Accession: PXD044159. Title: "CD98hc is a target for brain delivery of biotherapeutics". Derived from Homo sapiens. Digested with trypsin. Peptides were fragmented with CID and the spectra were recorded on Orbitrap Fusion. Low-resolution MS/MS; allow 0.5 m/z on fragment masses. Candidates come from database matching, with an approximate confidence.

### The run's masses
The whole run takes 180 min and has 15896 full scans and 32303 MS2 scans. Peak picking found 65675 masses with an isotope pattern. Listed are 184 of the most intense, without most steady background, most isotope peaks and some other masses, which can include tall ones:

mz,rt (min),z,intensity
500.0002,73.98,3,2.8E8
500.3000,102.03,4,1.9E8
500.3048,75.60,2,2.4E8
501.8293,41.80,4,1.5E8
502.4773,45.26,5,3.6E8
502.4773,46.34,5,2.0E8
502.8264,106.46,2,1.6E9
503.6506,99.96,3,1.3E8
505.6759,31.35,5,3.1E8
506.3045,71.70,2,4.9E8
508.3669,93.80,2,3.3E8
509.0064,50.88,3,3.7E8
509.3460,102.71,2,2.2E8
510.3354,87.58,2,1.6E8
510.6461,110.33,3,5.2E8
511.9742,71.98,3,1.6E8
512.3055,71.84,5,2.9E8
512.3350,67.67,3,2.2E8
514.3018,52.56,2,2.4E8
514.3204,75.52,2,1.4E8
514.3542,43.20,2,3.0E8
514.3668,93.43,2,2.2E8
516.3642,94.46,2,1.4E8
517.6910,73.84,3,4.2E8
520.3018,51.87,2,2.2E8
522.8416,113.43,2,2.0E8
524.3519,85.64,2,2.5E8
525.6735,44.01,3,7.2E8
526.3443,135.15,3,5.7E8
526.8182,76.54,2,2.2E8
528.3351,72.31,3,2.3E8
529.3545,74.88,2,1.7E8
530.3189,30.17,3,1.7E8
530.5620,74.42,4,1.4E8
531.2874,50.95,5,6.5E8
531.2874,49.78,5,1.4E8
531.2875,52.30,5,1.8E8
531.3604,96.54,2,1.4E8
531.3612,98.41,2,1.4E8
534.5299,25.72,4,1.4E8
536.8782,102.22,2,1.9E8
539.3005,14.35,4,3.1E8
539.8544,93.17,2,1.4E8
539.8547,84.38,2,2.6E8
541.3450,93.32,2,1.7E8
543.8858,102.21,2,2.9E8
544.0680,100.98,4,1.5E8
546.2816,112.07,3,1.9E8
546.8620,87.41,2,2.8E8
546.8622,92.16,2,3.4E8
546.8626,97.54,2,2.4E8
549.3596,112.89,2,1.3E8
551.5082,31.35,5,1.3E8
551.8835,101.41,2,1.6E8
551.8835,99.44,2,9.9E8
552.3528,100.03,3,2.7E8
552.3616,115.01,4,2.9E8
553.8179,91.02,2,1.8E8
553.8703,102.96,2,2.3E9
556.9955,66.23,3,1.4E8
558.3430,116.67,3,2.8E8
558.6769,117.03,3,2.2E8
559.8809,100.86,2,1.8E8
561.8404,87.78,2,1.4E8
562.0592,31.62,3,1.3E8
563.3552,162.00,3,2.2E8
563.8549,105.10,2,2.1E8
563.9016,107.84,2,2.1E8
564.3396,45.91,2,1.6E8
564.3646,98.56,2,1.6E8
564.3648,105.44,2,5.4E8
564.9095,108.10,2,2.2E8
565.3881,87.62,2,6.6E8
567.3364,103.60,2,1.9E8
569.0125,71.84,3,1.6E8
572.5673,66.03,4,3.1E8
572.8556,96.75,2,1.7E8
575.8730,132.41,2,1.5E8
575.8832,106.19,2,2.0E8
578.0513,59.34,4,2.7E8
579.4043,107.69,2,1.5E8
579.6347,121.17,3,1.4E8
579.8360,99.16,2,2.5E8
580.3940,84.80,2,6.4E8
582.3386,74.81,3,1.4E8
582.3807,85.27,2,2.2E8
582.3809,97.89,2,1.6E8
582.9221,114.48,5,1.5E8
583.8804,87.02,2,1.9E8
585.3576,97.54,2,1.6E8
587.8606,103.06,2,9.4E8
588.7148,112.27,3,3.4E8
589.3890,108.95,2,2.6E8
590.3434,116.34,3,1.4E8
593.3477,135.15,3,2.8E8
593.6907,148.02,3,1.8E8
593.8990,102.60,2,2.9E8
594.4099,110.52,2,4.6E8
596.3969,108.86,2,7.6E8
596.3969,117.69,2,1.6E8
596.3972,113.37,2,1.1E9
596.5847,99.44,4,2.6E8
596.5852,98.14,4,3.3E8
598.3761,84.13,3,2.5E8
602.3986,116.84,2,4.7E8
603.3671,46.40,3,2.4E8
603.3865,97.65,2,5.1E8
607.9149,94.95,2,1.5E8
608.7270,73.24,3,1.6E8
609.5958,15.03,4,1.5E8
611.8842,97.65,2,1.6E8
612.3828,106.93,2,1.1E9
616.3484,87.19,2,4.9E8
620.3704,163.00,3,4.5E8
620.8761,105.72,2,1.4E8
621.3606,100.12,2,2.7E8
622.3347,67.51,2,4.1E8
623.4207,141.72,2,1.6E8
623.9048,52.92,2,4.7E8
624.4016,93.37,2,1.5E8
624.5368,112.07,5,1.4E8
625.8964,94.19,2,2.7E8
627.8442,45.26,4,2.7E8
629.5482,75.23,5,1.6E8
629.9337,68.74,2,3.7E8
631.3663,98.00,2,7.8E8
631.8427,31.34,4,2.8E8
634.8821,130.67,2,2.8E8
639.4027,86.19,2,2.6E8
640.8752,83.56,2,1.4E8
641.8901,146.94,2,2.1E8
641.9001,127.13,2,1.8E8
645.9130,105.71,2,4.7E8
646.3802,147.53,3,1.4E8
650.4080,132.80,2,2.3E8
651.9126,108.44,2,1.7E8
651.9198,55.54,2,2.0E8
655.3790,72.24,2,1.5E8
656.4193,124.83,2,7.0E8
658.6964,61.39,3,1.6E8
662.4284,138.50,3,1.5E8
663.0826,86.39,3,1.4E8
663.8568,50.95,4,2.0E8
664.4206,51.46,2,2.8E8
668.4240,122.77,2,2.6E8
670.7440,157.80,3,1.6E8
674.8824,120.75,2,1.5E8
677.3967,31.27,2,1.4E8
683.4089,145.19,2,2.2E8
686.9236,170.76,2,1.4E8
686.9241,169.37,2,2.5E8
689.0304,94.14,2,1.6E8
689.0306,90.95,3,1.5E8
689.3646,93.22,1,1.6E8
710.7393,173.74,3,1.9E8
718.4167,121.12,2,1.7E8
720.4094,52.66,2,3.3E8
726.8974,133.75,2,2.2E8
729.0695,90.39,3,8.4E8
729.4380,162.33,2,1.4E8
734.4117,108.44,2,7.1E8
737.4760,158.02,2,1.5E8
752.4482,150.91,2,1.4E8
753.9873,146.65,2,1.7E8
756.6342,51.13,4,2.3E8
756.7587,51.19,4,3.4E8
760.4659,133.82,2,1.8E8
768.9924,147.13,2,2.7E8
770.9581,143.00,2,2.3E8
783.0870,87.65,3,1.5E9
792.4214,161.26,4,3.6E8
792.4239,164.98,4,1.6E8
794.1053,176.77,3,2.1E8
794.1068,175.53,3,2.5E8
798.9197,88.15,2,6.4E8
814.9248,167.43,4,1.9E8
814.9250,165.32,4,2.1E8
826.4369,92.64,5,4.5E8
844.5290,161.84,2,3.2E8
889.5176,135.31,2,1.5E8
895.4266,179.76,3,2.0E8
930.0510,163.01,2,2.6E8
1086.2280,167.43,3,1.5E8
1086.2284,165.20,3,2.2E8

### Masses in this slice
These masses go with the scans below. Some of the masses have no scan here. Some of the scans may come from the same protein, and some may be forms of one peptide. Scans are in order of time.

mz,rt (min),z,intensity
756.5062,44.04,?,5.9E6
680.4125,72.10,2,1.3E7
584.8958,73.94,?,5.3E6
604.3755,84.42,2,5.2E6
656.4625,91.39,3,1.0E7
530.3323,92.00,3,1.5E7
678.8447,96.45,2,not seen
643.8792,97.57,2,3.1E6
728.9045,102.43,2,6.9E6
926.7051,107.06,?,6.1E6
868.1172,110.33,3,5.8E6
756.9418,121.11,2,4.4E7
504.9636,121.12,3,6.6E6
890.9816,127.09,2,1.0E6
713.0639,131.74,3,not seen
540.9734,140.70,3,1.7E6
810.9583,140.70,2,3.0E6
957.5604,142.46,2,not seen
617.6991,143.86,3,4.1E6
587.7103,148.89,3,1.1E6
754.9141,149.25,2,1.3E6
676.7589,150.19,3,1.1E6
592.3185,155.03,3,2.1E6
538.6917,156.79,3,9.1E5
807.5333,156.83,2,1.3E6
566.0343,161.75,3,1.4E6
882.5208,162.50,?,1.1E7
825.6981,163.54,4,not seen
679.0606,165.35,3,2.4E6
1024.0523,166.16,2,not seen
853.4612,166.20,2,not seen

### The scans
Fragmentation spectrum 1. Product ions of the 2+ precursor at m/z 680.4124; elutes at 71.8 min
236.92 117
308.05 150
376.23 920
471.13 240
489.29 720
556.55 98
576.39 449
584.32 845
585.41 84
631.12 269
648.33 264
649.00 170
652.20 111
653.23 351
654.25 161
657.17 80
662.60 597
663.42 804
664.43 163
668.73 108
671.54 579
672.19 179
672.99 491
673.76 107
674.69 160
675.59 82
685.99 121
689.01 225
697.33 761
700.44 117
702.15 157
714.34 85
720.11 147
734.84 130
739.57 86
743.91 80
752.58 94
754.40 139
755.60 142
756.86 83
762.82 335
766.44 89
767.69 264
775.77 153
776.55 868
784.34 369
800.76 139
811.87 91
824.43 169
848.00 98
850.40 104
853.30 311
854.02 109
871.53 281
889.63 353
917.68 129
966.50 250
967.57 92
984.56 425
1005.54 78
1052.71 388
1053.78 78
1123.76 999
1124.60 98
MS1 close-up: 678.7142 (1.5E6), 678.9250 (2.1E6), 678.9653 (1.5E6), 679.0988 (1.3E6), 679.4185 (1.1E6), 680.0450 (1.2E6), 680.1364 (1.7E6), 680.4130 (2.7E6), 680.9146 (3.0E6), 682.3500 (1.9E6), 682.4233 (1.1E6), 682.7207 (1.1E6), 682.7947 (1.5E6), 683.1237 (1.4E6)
What each peak is: 376.23 y(1) +K(tmt), 489.29 y(2) +L, 576.39 y(3) +S, 663.42 y(4) +S, 776.55 y(5) +I, 889.63 y(6) +I, 1052.71 y(7) +Y, 1123.76 y(8) +A, 631.12 y(9)²⁺ +H, 308.05 b(3) +VHA, 471.13 b(4) +Y, 584.32 b(5) +I, 697.33 b(6) +I, 784.34 b(7) +S, 871.53 b(8) +S, 984.56 b(9) +L, 766.44 b(7)-H2O, 966.50 b(9)-H2O, 671.54 prec-H2O²⁺, 585.41 b(5) isotope, 664.43 y(4) isotope, 967.57 b(9)-H2O isotope, 1053.78 y(7) isotope, 1124.60 y(8) isotope
Candidate peptides:
1. VHAYIISSLK(tmt): almost certain, 99%
Protein: EH domain-containing protein 3 (EHD3, Q9NZN3) (or a close relative)

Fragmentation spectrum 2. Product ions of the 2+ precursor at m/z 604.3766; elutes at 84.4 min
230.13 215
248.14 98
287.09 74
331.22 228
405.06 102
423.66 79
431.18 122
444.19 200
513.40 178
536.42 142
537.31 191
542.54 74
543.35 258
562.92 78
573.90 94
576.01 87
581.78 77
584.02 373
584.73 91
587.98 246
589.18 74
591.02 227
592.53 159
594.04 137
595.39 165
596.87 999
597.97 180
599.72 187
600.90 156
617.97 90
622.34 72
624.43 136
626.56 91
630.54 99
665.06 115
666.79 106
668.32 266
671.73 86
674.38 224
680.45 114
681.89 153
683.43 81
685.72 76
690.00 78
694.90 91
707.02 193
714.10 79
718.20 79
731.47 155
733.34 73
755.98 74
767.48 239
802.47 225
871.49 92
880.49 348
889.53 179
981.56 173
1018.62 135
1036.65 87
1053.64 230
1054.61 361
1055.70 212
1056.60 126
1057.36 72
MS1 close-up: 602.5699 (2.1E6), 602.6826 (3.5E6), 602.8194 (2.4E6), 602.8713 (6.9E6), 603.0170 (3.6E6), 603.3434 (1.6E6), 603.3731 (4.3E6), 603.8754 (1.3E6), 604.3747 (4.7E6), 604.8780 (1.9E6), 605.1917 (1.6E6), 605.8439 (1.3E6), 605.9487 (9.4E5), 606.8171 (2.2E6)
What each peak is: no assignments
Candidate peptides: no confident match

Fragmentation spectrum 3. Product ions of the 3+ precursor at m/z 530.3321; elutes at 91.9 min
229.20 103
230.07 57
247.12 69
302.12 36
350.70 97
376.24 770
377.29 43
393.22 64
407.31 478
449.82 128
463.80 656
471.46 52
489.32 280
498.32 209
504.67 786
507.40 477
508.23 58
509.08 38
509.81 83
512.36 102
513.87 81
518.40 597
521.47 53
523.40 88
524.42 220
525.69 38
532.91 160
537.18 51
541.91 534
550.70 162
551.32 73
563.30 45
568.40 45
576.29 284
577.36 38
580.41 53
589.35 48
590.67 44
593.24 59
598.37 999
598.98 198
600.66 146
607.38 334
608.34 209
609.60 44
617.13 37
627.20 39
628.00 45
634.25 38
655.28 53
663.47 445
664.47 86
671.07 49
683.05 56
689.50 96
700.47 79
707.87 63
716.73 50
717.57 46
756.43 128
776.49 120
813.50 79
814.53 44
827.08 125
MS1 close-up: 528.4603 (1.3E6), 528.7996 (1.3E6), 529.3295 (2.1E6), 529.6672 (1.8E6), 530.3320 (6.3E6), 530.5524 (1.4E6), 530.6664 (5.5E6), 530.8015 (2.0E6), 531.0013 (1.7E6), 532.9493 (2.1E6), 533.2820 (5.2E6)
Compared with scan 1, the neutral mass is about 229.16 Da heavier. The peaks in common include scan 1's y(1), y(2), y(3), y(4) and y(5). Moved by the same mass: that scan's b(4) to 700.47, b(5) to 813.50.
What each peak is: 376.24 y(1) +K(tmt), 489.32 y(2) +L, 576.29 y(3) +S, 663.47 y(4) +S, 776.49 y(5) +I, 700.47 b(4), 350.70 b(4)²⁺, 813.50 b(5) +I, 407.31 b(5)²⁺, 463.80 b(6)²⁺ +I, 507.40 b(7)²⁺ +S, 550.70 b(8)²⁺ +S, 607.38 b(9)²⁺ +L, 498.32 b(7)-H2O²⁺, 541.91 b(8)-H2O²⁺, 598.37 b(9)-H2O²⁺, 524.42 prec-H2O³⁺, 377.29 y(1) isotope, 577.36 y(3) isotope, 664.47 y(4) isotope, 814.53 b(5) isotope
Candidate peptides:
1. (tmt)-VHAYIISSLK(tmt): almost certain, 99%
Protein: EH domain-containing protein 3 (EHD3, Q9NZN3) (or a close relative)

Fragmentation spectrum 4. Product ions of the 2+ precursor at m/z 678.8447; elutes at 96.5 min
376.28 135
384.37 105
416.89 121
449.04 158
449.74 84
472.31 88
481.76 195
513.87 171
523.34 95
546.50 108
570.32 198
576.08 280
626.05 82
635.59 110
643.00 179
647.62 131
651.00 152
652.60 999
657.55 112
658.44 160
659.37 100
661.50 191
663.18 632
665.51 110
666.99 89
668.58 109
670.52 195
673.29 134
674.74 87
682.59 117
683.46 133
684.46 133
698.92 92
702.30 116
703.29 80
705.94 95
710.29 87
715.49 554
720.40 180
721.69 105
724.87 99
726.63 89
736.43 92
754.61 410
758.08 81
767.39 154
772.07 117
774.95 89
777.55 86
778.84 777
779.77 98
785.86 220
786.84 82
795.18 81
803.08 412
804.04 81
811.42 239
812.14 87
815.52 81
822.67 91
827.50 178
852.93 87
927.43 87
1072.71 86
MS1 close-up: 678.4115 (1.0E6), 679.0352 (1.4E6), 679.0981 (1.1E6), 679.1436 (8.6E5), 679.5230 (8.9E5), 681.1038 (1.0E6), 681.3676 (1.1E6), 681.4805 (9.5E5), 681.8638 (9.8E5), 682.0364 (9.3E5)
What each peak is: no assignments
Candidate peptides: no peptide assigned

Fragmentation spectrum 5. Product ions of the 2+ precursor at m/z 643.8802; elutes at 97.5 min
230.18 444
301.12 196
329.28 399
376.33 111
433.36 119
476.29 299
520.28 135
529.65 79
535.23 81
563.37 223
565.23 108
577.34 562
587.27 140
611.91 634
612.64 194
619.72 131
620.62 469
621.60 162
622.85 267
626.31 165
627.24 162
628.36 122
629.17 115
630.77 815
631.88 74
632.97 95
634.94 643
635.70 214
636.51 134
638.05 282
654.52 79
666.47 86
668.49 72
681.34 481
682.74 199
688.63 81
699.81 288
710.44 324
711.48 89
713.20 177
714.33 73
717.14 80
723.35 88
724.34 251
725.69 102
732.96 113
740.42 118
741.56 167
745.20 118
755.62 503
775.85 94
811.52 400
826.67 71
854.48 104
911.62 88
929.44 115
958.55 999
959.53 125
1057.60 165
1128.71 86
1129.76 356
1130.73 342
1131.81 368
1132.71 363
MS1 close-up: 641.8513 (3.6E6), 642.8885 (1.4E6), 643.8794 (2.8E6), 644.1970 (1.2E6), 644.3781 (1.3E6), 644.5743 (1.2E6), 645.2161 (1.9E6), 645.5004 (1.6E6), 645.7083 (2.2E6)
What each peak is: 376.33 y(1) +K(tmt), 433.36 y(2) +G, 520.28 y(3) +S, 577.34 y(4) +G, 724.34 y(5) +F, 811.52 y(6) +S, 958.55 y(7) +F, 329.28 b(1) +(tmt)-V, 476.29 b(2) +F, 563.37 b(3) +S, 710.44 b(4) +F, 854.48 b(6) +GS, 911.62 b(7) +G, 634.94 prec-H2O²⁺, 711.48 b(4) isotope, 959.53 y(7) isotope
Candidate peptides:
1. (tmt)-VFSFGSGK(tmt): almost certain, 99%
Protein: E3 ISG15--protein ligase HERC5 (HERC5, Q9UII4)

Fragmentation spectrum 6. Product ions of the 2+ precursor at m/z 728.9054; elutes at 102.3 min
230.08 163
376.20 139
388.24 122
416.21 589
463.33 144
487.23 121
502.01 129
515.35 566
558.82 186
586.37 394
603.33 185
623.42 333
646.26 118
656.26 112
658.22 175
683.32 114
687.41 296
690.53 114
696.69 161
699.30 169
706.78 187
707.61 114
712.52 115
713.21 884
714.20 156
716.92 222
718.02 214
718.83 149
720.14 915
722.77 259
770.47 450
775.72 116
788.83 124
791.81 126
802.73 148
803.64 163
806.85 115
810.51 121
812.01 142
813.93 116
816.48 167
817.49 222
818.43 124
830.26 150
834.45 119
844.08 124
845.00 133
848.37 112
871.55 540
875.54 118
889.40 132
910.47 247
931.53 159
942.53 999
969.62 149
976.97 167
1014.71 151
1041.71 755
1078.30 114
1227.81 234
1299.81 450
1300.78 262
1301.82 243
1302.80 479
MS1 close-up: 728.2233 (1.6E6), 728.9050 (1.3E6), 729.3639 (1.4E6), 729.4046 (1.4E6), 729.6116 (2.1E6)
What each peak is: 376.20 y(1) +K(tmt), 463.33 y(2) +S, 623.42 y(3) +C(cam), 770.47 y(4) +F, 871.55 y(5) +T, 942.53 y(6) +A, 1041.71 y(7) +V, 416.21 b(1) +(tmt)-W, 515.35 b(2) +V, 586.37 b(3) +A, 687.41 b(4) +T, 834.45 b(5) +F, 816.48 b(5)-H2O, 388.24 a(1), 720.14 prec-H2O²⁺
Candidate peptides:
1. (tmt)-WVATFC(cam)SK(tmt): almost certain, 99%
Protein: Beta-1,3-galactosyltransferase 1 (B3GALT1, Q9Y5Z6)

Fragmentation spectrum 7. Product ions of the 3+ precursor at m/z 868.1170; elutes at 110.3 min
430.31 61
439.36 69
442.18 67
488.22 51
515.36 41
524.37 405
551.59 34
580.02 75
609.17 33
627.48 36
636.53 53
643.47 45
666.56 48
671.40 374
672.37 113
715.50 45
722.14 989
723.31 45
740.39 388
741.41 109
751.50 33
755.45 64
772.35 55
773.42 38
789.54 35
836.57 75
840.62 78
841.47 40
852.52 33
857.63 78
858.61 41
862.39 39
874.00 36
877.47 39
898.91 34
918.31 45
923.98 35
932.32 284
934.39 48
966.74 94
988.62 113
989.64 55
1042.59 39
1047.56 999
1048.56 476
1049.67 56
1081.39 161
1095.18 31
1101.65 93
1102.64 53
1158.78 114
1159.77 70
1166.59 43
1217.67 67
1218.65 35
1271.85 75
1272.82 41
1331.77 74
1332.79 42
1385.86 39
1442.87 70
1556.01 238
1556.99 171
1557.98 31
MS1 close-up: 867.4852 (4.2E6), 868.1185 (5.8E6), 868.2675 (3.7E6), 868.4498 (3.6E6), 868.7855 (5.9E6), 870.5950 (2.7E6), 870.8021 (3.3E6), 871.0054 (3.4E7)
What each peak is: 627.48 y(6), 740.39 y(7) +P(ox), 877.47 y(8) +H, 1047.56 y(10) +P(ox)G, 524.37 y(10)²⁺, 1217.67 y(12) +GI, 1331.77 y(13) +N, 666.56 y(13)²⁺, 751.50 y(15)²⁺ +GI, 966.74 y(19)²⁺, 515.36 b(3) +(tmt)-GPM, 671.40 b(5) +GV, 1101.65 b(9), 1271.85 b(11) +GI, 1385.86 b(12) +N, 1442.87 b(13) +G, 722.14 b(13)²⁺, 1556.01 b(14) +I, 932.32 b(17)²⁺ +P(ox)GH, 1081.39 b(20)²⁺ +P(ox)GQ, 643.47 a(5), 988.62 b(8) or b(18)²⁺, 1158.78 y(23)²⁺ or b(10), 672.37 b(5) isotope, 741.41 y(7) isotope, 1048.56 y(10) isotope, 1102.64 b(9) isotope, 1218.65 y(12) isotope, 1272.82 b(11) isotope, 1332.79 y(13) isotope, 1556.99 b(14) isotope
Candidate peptides:
1. (tmt)-GPMGVP(ox)GFLGINGIP(ox)GHP(ox)GQP(ox)GPR: more likely than not, 65%
2. none of these: less likely, 35%
Protein: Collagen alpha-6(IV) chain (COL4A6, Q14031), if the peptide is right

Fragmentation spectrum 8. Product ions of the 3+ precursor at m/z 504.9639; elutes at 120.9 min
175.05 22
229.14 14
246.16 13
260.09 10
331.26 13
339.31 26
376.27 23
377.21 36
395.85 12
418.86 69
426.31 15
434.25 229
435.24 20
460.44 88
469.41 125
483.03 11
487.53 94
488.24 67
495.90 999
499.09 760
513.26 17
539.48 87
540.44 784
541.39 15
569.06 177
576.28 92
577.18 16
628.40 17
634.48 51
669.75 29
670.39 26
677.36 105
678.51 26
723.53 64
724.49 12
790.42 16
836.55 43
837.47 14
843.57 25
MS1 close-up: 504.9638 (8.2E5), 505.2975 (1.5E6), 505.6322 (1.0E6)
What each peak is: 175.05 y(1) +R, 377.21 y(3) +MA, 434.25 y(4) +G, 576.28 y(6) +AA, 677.36 y(7) +T, 339.31 y(7)²⁺, 790.42 y(8) +L, 426.31 b(2) +(tmt)-PV, 723.53 b(5) +SPL, 836.55 b(6) +L, 418.86 b(6)²⁺, 469.41 b(7)²⁺ +T, 540.44 b(9)²⁺ +AA, 569.06 b(10)²⁺ +G, 634.48 b(11)²⁺ +M, 669.75 b(12)²⁺ +A, 488.24 y(5)-NH3, 460.44 b(7)-H2O²⁺, 495.90 b(8)-H2O²⁺, 499.09 prec-H2O³⁺, 435.24 y(4) isotope, 577.18 y(6) isotope, 678.51 y(7) isotope, 724.49 b(5) isotope, 837.47 b(6) isotope
Candidate peptides:
1. (tmt)-PVSPLLTAAGMAR: almost certain, 99%
Protein: Creatine kinase U-type, mitochondrial (CKMT1A, P12532)

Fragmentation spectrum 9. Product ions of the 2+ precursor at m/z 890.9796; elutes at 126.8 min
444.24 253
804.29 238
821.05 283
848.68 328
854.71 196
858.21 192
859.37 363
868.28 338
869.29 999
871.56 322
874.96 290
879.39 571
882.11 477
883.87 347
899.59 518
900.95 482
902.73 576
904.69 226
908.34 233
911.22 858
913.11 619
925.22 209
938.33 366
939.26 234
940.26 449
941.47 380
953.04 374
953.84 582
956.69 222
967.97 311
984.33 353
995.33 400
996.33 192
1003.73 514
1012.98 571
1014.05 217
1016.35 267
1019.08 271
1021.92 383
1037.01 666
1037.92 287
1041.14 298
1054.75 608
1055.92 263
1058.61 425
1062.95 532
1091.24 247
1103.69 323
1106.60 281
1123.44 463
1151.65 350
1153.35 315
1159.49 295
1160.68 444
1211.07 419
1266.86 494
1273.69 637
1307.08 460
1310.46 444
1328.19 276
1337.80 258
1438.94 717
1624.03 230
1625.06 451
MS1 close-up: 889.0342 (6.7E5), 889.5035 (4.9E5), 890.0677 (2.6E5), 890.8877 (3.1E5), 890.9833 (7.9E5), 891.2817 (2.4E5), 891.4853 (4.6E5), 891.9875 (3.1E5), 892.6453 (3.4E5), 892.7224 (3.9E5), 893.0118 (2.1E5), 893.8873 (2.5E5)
What each peak is: 879.39 y(8), 1106.60 y(10) +QV, 1266.86 y(11) +C(cam), 1337.80 y(12) +A, 1438.94 y(13) +T, 444.24 b(2) +(tmt)-LT, 902.73 b(6), 956.69 b(7)-NH3, 882.11 prec-H2O²⁺
Candidate peptides:
1. (tmt)-LTAC(cam)QVATAFNLSR: highly likely, 90%
Protein: Probable bifunctional dTTP/UTP pyrophosphatase/methyltransferase protein (ASMTL, O95671)

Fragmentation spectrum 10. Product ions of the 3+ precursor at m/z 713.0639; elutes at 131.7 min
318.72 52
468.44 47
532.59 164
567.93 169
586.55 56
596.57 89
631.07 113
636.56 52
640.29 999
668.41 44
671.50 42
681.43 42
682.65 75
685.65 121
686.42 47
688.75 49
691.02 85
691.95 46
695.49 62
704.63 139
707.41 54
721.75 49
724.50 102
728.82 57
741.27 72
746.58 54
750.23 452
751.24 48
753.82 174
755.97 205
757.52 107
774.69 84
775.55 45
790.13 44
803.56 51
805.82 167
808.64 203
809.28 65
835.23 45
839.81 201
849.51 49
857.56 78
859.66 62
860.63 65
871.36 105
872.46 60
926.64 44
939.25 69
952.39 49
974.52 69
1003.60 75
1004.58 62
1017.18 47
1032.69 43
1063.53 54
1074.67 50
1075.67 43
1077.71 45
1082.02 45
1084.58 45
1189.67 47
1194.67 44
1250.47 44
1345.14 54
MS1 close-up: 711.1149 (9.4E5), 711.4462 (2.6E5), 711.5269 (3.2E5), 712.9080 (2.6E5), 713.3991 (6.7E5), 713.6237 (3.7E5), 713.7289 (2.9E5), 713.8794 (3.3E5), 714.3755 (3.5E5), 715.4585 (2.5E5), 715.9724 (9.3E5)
What each peak is: 859.66 y(7), 1003.60 y(9) +GS, 1074.67 y(10) +A, 636.56 b(4), 318.72 b(4)²⁺, 1063.53 b(7) +IWQ, 532.59 b(7)²⁺, 567.93 b(8)²⁺ +A, 596.57 b(9)²⁺ +G, 640.29 b(10)²⁺ +S, 631.07 b(10)-H2O²⁺, 704.63 b(11)-H2O²⁺, 1075.67 y(10) isotope
Candidate peptides:
1. (tmt)-GLVHIWQAGSFPITPER: highly likely, 90%
Protein: Alsin (ALS2, Q96Q42)

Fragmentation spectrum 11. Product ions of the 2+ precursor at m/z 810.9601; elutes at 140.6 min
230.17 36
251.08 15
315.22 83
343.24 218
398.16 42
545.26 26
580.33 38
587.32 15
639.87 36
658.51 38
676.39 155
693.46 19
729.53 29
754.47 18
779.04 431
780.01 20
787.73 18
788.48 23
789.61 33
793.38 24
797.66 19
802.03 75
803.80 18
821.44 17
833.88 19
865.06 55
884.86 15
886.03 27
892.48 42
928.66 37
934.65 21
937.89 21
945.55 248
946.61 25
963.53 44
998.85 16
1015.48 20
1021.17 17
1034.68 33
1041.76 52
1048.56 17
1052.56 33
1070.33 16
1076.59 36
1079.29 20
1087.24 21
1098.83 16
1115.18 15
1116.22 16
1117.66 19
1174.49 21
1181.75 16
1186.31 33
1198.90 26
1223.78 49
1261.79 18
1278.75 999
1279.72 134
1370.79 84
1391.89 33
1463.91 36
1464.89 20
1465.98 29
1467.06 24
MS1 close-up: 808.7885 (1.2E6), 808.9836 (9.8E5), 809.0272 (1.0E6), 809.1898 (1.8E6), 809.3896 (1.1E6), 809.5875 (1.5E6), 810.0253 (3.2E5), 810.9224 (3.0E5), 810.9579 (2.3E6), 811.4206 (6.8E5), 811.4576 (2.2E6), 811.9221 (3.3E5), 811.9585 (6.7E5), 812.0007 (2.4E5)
What each peak is: 580.33 y(5), 892.48 y(8) +AQI, 963.53 y(9) +A, 1034.68 y(10) +A, 1278.75 y(12) +PF, 639.87 y(12)²⁺, 343.24 b(1) +(tmt)-L, 658.51 b(4) +PFA, 729.53 b(5) +A, 928.66 b(7) +AQ, 1041.76 b(8) +I, 676.39 y(6)-NH3, 945.55 y(9)-H2O, 315.22 a(1), 802.03 prec-H2O²⁺, 1279.72 y(12) isotope
Candidate peptides:
1. (tmt)-LPFAAAQIGNSFR: almost certain, 99%
Protein: Glycine--tRNA ligase (GARS1, P41250)

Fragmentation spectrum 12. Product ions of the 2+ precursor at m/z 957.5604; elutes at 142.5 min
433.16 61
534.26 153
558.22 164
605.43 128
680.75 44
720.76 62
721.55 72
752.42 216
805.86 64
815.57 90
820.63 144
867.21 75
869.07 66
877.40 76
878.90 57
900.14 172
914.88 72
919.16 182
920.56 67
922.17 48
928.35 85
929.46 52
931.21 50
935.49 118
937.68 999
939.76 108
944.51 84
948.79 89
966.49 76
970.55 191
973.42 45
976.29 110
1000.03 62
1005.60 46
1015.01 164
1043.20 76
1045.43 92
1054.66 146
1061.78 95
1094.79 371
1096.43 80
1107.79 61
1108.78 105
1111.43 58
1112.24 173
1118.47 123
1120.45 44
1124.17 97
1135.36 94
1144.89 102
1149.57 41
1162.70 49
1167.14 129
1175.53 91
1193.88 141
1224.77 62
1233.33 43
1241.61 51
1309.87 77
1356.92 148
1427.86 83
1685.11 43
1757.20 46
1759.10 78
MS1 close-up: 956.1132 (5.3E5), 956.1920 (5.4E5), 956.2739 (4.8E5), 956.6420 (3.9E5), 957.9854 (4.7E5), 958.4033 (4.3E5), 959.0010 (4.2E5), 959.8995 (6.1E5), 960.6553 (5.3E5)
What each peak is: 534.26 y(3) +TGK(tmt), 605.43 y(4) +A, 752.42 y(5) +F, 966.49 y(7) +TL, 1094.79 y(9) +GA, 1193.88 y(10) +V, 1356.92 y(11) +Y, 1427.86 y(12) +A, 558.22 b(4), 721.55 b(5) +Y, 820.63 b(6) +V, 877.40 b(7) +G, 1162.70 b(10) +ATL, 1309.87 b(11) +F, 1144.89 b(10)-H2O, 920.56 a(8)
Candidate peptides:
1. (tmt)-GTVAYVGATLFATGK(tmt): almost certain, 99%
Protein: Dynactin subunit 1 (DCTN1, Q14203)

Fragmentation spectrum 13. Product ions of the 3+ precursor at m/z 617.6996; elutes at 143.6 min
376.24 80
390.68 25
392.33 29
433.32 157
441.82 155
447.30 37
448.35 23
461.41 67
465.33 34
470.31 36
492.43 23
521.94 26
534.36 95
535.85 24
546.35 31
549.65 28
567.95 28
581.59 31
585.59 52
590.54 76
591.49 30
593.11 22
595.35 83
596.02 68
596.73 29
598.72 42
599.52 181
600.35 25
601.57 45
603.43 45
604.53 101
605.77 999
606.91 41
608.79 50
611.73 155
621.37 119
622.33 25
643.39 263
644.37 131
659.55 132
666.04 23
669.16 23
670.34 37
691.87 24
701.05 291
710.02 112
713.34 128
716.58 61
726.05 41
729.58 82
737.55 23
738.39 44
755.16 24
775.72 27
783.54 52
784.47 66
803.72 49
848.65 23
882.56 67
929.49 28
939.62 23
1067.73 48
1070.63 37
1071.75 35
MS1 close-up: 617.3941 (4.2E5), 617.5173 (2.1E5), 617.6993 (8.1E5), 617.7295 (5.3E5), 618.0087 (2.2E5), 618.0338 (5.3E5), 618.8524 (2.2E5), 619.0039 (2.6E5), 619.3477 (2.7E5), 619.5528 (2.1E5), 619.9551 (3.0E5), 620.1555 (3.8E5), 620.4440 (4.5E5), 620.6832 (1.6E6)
What each peak is: 376.24 y(1) +K(tmt), 433.32 y(2) +G, 534.36 y(3) +T, 621.37 y(4) +S, 784.47 y(5) +Y, 670.34 b(4), 783.54 b(5) +L, 882.56 b(6) +V, 441.82 b(6)²⁺, 939.62 b(7) +G, 470.31 b(7)²⁺, 1067.73 b(8) +Q, 659.55 b(10)²⁺ +YS, 710.02 b(11)²⁺ +T, 701.05 b(11)-H2O²⁺, 729.58 b(12)-H2O²⁺, 611.73 prec-H2O³⁺, 622.33 y(4) isotope
Candidate peptides:
1. (tmt)-PMVLLVGQYSTGK(tmt): almost certain, 99%
Protein: EH domain-containing protein 3 (EHD3, Q9NZN3) (or a close relative)

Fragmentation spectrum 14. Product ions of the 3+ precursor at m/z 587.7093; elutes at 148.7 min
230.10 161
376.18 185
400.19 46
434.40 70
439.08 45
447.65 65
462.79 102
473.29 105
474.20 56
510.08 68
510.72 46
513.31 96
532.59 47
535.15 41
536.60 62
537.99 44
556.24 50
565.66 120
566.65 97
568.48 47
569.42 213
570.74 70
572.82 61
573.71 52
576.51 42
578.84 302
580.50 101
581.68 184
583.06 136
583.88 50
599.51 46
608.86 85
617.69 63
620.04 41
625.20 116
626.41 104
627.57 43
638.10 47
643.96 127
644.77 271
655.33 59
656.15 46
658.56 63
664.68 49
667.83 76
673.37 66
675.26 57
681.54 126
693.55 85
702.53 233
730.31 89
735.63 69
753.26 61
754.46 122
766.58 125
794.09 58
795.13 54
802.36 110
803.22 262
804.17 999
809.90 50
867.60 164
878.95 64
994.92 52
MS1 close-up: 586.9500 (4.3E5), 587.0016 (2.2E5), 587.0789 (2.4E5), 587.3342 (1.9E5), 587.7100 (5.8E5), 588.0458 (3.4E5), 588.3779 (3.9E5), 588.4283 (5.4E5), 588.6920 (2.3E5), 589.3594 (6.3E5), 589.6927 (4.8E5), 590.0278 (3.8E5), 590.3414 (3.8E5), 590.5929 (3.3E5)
What each peak is: 376.18 y(1) +K(tmt), 447.65 y(6)²⁺, 568.48 y(8)²⁺ +QL, 625.20 y(9)²⁺ +L, 681.54 y(10)²⁺ +L, 400.19 b(2) +(tmt)-GI, 513.31 b(3) +L, 754.46 b(5) +LQ, 867.60 b(6) +L, 434.40 b(6)²⁺, 693.55 b(11)²⁺, 730.31 y(5)-NH3, 581.68 prec-H2O³⁺
Candidate peptides:
1. (tmt)-GILLQLFGGTRK(tmt): almost certain, 99%
Protein: DNA replication licensing factor MCM4 (MCM4, P33991)

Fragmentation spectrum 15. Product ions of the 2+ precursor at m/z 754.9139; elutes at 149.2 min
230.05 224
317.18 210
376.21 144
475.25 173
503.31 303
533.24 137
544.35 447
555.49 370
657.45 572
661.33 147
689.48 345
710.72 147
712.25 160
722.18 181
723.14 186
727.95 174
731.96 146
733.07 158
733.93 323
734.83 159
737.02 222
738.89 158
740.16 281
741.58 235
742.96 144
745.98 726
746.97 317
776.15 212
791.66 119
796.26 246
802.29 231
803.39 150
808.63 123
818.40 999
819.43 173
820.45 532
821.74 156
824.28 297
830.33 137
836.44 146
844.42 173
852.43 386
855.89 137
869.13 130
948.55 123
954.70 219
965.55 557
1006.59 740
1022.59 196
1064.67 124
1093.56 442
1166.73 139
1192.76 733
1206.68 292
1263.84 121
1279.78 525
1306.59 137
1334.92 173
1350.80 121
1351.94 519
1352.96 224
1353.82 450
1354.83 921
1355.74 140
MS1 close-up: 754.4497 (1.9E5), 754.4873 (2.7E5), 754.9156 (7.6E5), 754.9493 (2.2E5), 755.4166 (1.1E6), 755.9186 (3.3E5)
What each peak is: 544.35 y(6), 657.45 y(7) +I, 820.45 y(8) +Y, 1006.59 y(9) +W, 1192.76 y(10) +W, 317.18 b(1) +(tmt)-S, 503.31 b(2) +W, 689.48 b(3) +W, 852.43 b(4) +Y, 965.55 b(5) +I, 1022.59 b(6) +G, 1093.56 b(7) +A, 1206.68 b(8) +L, 1263.84 b(9) +G, 475.25 a(2), 661.33 a(3), 745.98 prec-H2O²⁺
Candidate peptides:
1. (tmt)-SWWYIGALGAR: almost certain, 99%
Protein: Protein Wnt-2b (WNT2B, Q93097)

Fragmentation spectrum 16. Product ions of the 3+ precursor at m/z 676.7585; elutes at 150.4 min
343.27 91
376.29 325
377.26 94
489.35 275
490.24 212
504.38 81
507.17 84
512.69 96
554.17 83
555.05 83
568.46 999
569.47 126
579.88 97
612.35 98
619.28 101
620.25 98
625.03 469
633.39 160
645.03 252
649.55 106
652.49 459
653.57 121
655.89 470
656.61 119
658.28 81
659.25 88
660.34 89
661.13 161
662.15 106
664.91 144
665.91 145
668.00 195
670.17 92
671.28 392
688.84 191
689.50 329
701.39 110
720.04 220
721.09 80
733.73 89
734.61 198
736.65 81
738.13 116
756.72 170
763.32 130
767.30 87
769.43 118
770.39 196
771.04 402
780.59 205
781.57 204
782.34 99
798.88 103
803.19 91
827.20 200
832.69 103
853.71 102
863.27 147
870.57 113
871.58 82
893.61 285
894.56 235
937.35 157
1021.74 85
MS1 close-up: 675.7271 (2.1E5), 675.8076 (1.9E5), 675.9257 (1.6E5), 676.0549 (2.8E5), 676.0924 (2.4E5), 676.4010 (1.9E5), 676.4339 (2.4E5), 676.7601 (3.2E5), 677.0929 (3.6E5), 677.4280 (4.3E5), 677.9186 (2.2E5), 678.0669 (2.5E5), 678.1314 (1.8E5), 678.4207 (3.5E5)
What each peak is: 376.29 y(1) +K(tmt), 489.35 y(2) +L, 652.49 y(3) +Y, 780.59 y(4) +Q, 893.61 y(5) +L, 1021.74 y(6) +Q, 579.88 y(7)²⁺ +H, 736.65 y(10)²⁺ +LVT, 343.27 b(1) +(tmt)-I, 870.57 b(6), 504.38 b(7)²⁺ +H, 568.46 b(8)²⁺ +Q, 625.03 b(9)²⁺ +L, 827.20 b(12)²⁺ +QYL, 377.26 y(1) isotope, 653.57 y(3) isotope
Candidate peptides:
1. (tmt)-ITILVTHQLQYLK(tmt): almost certain, 99%
Protein: ATP-binding cassette sub-family C member 4 (ABCC4, O15439)

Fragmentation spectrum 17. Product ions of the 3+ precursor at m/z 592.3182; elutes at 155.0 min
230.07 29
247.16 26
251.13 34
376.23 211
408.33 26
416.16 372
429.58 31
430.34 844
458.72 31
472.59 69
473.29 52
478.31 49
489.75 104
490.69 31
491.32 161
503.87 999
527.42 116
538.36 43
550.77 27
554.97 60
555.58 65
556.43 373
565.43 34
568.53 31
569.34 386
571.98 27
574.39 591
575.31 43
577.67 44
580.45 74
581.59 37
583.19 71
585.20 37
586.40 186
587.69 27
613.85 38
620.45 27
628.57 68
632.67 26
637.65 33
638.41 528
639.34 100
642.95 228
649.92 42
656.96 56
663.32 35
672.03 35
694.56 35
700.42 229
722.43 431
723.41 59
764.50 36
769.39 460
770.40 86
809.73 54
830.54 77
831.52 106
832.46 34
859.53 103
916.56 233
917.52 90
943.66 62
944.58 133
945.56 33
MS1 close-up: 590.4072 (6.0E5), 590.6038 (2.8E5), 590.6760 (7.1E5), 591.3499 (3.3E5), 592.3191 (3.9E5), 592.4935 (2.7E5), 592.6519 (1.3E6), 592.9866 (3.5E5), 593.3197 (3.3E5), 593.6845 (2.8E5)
What each peak is: 376.23 y(1) +K(tmt), 491.32 y(2) +D, 638.41 y(3) +F, 769.39 y(4) +M, 916.56 y(5) +F, 458.72 y(5)²⁺, 527.42 y(6)²⁺ +H, 478.31 b(2) +(tmt)-TF, 722.43 b(4) +PF, 859.53 b(5) +H, 430.34 b(5)²⁺, 503.87 b(6)²⁺ +F, 569.34 b(7)²⁺ +M, 642.95 b(8)²⁺ +F, 700.42 b(9)²⁺ +D, 473.29 y(2)-H2O, 831.52 a(5), 586.40 prec-H2O³⁺, 639.34 y(3) isotope, 723.41 b(4) isotope, 770.40 y(4) isotope, 917.52 y(5) isotope
Candidate peptides:
1. (tmt)-TFPFHFMFDK(tmt): almost certain, 99%
Protein: Guanylate cyclase soluble subunit alpha-1 (GUCY1A1, Q02108)

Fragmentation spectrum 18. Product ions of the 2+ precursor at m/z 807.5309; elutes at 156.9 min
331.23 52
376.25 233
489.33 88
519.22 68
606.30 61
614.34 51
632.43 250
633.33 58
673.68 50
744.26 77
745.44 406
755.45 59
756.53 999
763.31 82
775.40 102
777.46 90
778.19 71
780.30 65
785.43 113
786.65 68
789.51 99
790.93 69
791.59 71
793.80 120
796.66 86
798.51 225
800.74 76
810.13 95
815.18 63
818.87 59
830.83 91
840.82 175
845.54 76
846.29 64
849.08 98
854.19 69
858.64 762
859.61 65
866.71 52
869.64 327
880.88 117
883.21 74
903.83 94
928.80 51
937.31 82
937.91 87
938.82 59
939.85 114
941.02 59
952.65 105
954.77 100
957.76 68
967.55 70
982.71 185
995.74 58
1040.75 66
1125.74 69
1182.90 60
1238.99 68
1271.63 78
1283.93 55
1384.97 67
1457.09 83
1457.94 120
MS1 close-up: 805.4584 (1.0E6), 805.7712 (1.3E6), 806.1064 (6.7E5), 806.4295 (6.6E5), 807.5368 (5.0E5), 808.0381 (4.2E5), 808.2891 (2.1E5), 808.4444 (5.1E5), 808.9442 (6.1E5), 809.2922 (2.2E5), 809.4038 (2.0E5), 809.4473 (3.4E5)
What each peak is: 376.25 y(1) +K(tmt), 489.33 y(2) +I, 756.53 y(5) +PGI, 869.64 y(6) +L, 982.71 y(7) +I, 1182.90 y(9) +SL, 1283.93 y(10) +T, 331.23 b(1) +(tmt)-T, 519.22 b(3) +TS, 632.43 b(4) +L, 745.44 b(5) +I, 858.64 b(6) +L, 1125.74 b(9) +PGI, 614.34 b(4)-H2O, 798.51 prec-H2O²⁺, 633.33 b(4) isotope, 859.61 b(6) isotope
Candidate peptides:
1. (tmt)-TTSLILPGIIK(tmt): almost certain, 99%
Protein: Guanylate cyclase soluble subunit alpha-1 (GUCY1A1, Q02108)

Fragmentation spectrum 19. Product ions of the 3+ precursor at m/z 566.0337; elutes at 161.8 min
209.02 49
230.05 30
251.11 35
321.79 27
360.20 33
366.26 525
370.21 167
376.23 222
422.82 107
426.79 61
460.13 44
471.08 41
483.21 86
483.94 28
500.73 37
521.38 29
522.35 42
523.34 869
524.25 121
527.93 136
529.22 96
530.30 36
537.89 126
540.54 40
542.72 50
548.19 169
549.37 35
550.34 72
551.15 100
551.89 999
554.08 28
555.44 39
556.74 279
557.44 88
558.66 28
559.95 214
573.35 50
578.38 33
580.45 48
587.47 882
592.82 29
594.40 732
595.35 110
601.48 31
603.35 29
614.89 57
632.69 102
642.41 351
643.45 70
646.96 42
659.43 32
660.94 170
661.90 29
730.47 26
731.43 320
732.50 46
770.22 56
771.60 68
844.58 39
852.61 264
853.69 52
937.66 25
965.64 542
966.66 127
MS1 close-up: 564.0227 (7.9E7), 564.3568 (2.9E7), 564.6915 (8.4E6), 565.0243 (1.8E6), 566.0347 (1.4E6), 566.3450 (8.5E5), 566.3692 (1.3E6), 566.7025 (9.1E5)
What each peak is: 376.23 y(1) +K(tmt), 523.34 y(2) +F, 594.40 y(3) +A, 731.43 y(4) +H, 366.26 y(4)²⁺, 844.58 y(5) +L, 422.82 y(5)²⁺, 527.93 y(7)²⁺ +PL, 529.22 b(3) +(tmt)-SVI, 642.41 b(4) +I, 370.21 b(5)²⁺ +P, 852.61 b(6) +L, 426.79 b(6)²⁺, 965.64 b(7) +L, 483.21 b(7)²⁺, 551.89 b(8)²⁺ +H, 587.47 b(9)²⁺ +A, 660.94 b(10)²⁺ +F, 559.95 prec-H2O³⁺, 524.25 y(2) isotope, 530.30 b(3) isotope, 595.35 y(3) isotope, 643.45 b(4) isotope, 732.50 y(4) isotope, 853.69 b(6) isotope, 966.66 b(7) isotope
Candidate peptides:
1. (tmt)-SVIIPLLHAFK(tmt): almost certain, 99%
Protein: Lysosomal-trafficking regulator (LYST, Q99698)

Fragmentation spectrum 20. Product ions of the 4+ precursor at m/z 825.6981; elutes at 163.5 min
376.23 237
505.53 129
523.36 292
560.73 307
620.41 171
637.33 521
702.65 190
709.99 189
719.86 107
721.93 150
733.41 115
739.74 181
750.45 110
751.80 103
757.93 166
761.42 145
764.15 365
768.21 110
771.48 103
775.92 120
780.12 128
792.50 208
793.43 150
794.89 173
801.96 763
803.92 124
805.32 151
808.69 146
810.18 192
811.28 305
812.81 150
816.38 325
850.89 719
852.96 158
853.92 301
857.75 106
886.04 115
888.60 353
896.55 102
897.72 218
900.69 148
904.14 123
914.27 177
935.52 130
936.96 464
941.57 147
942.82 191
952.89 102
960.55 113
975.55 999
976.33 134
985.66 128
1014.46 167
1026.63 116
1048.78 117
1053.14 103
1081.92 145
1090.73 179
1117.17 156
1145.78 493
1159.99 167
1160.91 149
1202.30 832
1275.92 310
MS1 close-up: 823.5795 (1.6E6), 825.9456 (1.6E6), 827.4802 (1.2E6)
What each peak is: 376.23 y(1) +K(tmt), 523.36 y(2) +F, 637.33 y(3) +N, 750.45 y(4) +L, 897.72 y(5) +F, 1090.73 y(17)²⁺, 904.14 y(23)³⁺, 775.92 b(13)²⁺, 853.92 b(14)²⁺ +R, 1053.14 b(18)²⁺, 1117.17 b(19)²⁺ +Q, 1145.78 b(20)²⁺ +G, 1202.30 b(21)²⁺ +I, 1275.92 b(22)²⁺ +F, 733.41 y(4)-NH3, 620.41 y(3)-NH3 or a(4)
Candidate peptides:
1. (tmt)-TFIGPGGNM(ox)PGYLRPETAQGIFLNFK(tmt): almost certain, 98%
Protein: Glycine--tRNA ligase (GARS1, P41250)

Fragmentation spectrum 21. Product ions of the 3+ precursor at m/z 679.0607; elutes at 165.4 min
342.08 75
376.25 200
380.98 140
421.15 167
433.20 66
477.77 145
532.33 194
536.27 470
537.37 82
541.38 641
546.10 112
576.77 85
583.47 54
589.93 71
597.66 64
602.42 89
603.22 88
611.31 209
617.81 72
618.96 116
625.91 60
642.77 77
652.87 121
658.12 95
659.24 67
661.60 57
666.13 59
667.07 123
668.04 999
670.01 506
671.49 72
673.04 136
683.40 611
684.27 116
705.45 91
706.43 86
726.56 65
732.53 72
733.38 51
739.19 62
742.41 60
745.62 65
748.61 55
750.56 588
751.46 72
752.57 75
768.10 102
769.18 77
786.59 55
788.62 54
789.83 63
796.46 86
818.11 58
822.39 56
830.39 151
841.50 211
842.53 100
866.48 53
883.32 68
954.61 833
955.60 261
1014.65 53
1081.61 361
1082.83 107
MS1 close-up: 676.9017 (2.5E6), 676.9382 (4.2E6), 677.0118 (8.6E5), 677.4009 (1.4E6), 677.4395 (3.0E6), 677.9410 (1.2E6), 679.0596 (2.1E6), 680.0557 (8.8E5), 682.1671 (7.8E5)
What each peak is: 376.25 y(1) +K(tmt), 536.27 y(2) +C(cam), 683.40 y(3) +F, 796.46 y(4) +L, 1081.61 y(7) +PTS, 541.38 y(7)²⁺, 742.41 b(5), 841.50 b(6) +V, 954.61 b(7) +I, 477.77 b(7)²⁺, 576.77 b(9)²⁺ +PT, 750.56 b(12)²⁺ +SLF, 830.39 b(13)²⁺ +C(cam), 866.48 y(5)-NH3, 532.33 y(7)-H2O²⁺, 668.04 b(11)-H2O²⁺, 611.31 b(4)-H2O or b(10)-H2O²⁺, 673.04 prec-H2O³⁺, 537.37 y(2) isotope, 684.27 y(3) isotope, 842.53 b(6) isotope, 955.60 b(7) isotope
Candidate peptides:
1. (tmt)-PQSSLVIPTSLFC(cam)K(tmt): almost certain, 99%
Protein: Guanylate cyclase soluble subunit alpha-1 (GUCY1A1, Q02108)

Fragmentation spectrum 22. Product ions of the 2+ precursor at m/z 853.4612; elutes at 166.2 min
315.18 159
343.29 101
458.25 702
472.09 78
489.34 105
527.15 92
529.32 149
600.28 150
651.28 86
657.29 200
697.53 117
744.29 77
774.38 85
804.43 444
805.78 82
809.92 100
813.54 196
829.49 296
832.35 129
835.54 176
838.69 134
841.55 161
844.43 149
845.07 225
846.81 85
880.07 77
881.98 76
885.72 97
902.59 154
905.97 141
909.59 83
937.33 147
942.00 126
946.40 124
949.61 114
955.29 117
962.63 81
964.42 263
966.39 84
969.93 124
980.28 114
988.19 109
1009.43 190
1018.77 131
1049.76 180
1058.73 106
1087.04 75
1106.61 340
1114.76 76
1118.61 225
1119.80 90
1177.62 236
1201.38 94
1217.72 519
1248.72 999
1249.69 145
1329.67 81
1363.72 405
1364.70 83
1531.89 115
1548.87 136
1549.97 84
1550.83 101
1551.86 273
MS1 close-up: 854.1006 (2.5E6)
What each peak is: 489.34 y(3) +WQR, 902.59 y(6) +WQV, 1106.61 y(8) +GF, 1177.62 y(9) +A, 1248.72 y(10) +A, 1363.72 y(11) +D, 343.29 b(1) +(tmt)-L, 458.25 b(2) +D, 529.32 b(3) +A, 600.28 b(4) +A, 657.29 b(5) +G, 804.43 b(6) +F, 1118.61 b(8) +WQ, 1217.72 b(9) +V, 1531.89 b(11) +WQ, 844.43 prec-H2O²⁺, 1119.80 b(8) isotope, 1249.69 y(10) isotope, 1364.70 y(11) isotope
Candidate peptides:
1. (tmt)-LDAAGFWQVWQR: highly likely, 90%
Protein: Secretagogin (SCGN, O76038)

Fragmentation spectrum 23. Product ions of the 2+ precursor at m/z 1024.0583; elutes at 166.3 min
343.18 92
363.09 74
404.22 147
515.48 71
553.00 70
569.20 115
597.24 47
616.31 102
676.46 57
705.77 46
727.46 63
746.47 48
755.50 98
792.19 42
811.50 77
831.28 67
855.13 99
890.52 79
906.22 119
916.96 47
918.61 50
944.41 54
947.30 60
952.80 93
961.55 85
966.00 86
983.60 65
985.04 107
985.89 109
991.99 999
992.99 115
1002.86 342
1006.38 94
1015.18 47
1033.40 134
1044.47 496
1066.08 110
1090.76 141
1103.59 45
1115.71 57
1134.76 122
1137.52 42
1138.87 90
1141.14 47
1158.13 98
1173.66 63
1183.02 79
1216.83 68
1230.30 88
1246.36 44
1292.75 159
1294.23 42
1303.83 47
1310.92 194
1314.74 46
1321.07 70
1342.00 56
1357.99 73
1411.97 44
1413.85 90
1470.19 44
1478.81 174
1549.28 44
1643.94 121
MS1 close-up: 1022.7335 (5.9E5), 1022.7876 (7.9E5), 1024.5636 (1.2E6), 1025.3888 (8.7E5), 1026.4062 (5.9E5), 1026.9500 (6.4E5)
What each peak is: 404.22 y(4), 616.31 y(6) +PD, 831.28 y(8) +SQ, 944.41 y(9) +L, 1292.75 y(12) +GYQ, 1478.81 y(13) +W, 343.18 b(1) +(tmt)-L, 569.20 b(3) +LL, 755.50 b(4) +W, 1103.59 b(7) +GYQ, 1216.83 b(8) +L, 1303.83 b(9) +S, 1643.94 b(12) +QPD, 1413.85 b(10)-H2O, 1015.18 prec-H2O²⁺
Candidate peptides:
1. (tmt)-LLLWGYQLSQPDAASR: almost certain, 99%
Protein: Zinc finger and SCAN domain-containing protein 18 (ZSCAN18, Q8TBC5)

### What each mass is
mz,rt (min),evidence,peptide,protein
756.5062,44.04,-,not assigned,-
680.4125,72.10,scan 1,VHAYIISSLK(tmt),EHD3 (or a close relative)
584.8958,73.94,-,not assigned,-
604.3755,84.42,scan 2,not assigned,-
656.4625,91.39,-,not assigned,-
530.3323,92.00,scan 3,(tmt)-VHAYIISSLK(tmt),EHD3 (or a close relative)
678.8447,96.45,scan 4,not assigned,-
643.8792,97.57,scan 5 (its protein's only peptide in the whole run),(tmt)-VFSFGSGK(tmt),HERC5 (rests on one peptide)
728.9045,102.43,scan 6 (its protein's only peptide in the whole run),(tmt)-WVATFC(cam)SK(tmt),B3GALT1 (rests on one peptide)
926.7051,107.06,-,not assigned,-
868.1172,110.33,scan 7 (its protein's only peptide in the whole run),(tmt)-GPMGVP(ox)GFLGINGIP(ox)GHP(ox)GQP(ox)GPR (uncertain),"COL4A6, if the peptide is right (rests on one peptide)"
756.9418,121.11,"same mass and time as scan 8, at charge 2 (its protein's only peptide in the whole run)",(tmt)-PVSPLLTAAGMAR,CKMT1A (rests on one peptide)
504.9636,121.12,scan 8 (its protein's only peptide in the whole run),(tmt)-PVSPLLTAAGMAR,CKMT1A (rests on one peptide)
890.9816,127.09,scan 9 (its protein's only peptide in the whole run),(tmt)-LTAC(cam)QVATAFNLSR,ASMTL (rests on one peptide)
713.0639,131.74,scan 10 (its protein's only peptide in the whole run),(tmt)-GLVHIWQAGSFPITPER,ALS2 (rests on one peptide)
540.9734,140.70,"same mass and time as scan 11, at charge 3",(tmt)-LPFAAAQIGNSFR,GARS1
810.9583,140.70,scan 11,(tmt)-LPFAAAQIGNSFR,GARS1
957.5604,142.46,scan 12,(tmt)-GTVAYVGATLFATGK(tmt),DCTN1
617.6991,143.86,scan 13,(tmt)-PMVLLVGQYSTGK(tmt),EHD3 (or a close relative)
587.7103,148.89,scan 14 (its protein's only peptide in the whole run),(tmt)-GILLQLFGGTRK(tmt),MCM4 (rests on one peptide)
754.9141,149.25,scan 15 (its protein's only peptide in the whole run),(tmt)-SWWYIGALGAR,WNT2B (rests on one peptide)
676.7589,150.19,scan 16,(tmt)-ITILVTHQLQYLK(tmt),ABCC4
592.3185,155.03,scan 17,(tmt)-TFPFHFMFDK(tmt),GUCY1A1
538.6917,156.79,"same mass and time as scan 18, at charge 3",(tmt)-TTSLILPGIIK(tmt),GUCY1A1
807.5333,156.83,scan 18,(tmt)-TTSLILPGIIK(tmt),GUCY1A1
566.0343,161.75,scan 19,(tmt)-SVIIPLLHAFK(tmt),LYST
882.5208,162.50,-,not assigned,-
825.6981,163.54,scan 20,(tmt)-TFIGPGGNM(ox)PGYLRPETAQGIFLNFK(tmt),GARS1
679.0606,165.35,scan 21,(tmt)-PQSSLVIPTSLFC(cam)K(tmt),GUCY1A1
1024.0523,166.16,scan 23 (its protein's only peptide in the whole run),(tmt)-LLLWGYQLSQPDAASR,ZSCAN18 (rests on one peptide)
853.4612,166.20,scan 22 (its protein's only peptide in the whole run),(tmt)-LDAAGFWQVWQR,SCGN (rests on one peptide)

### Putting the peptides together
- Scans 1, 3 and 13: 2 peptides of EH domain-containing protein 3 (EHD3, Q9NZN3). These scans cover residues 59-71 and 306-315 of its 535 residues. Each could also come from a close relative.
- Scans 11 and 20: 2 peptides of Glycine--tRNA ligase (GARS1, P41250). These scans cover residues 284-309 and 319-331 of its 739 residues.
- Scans 17, 18 and 21: 3 peptides of Guanylate cyclase soluble subunit alpha-1 (GUCY1A1, Q02108). These scans cover residues 210-220 and 271-294 of its 690 residues.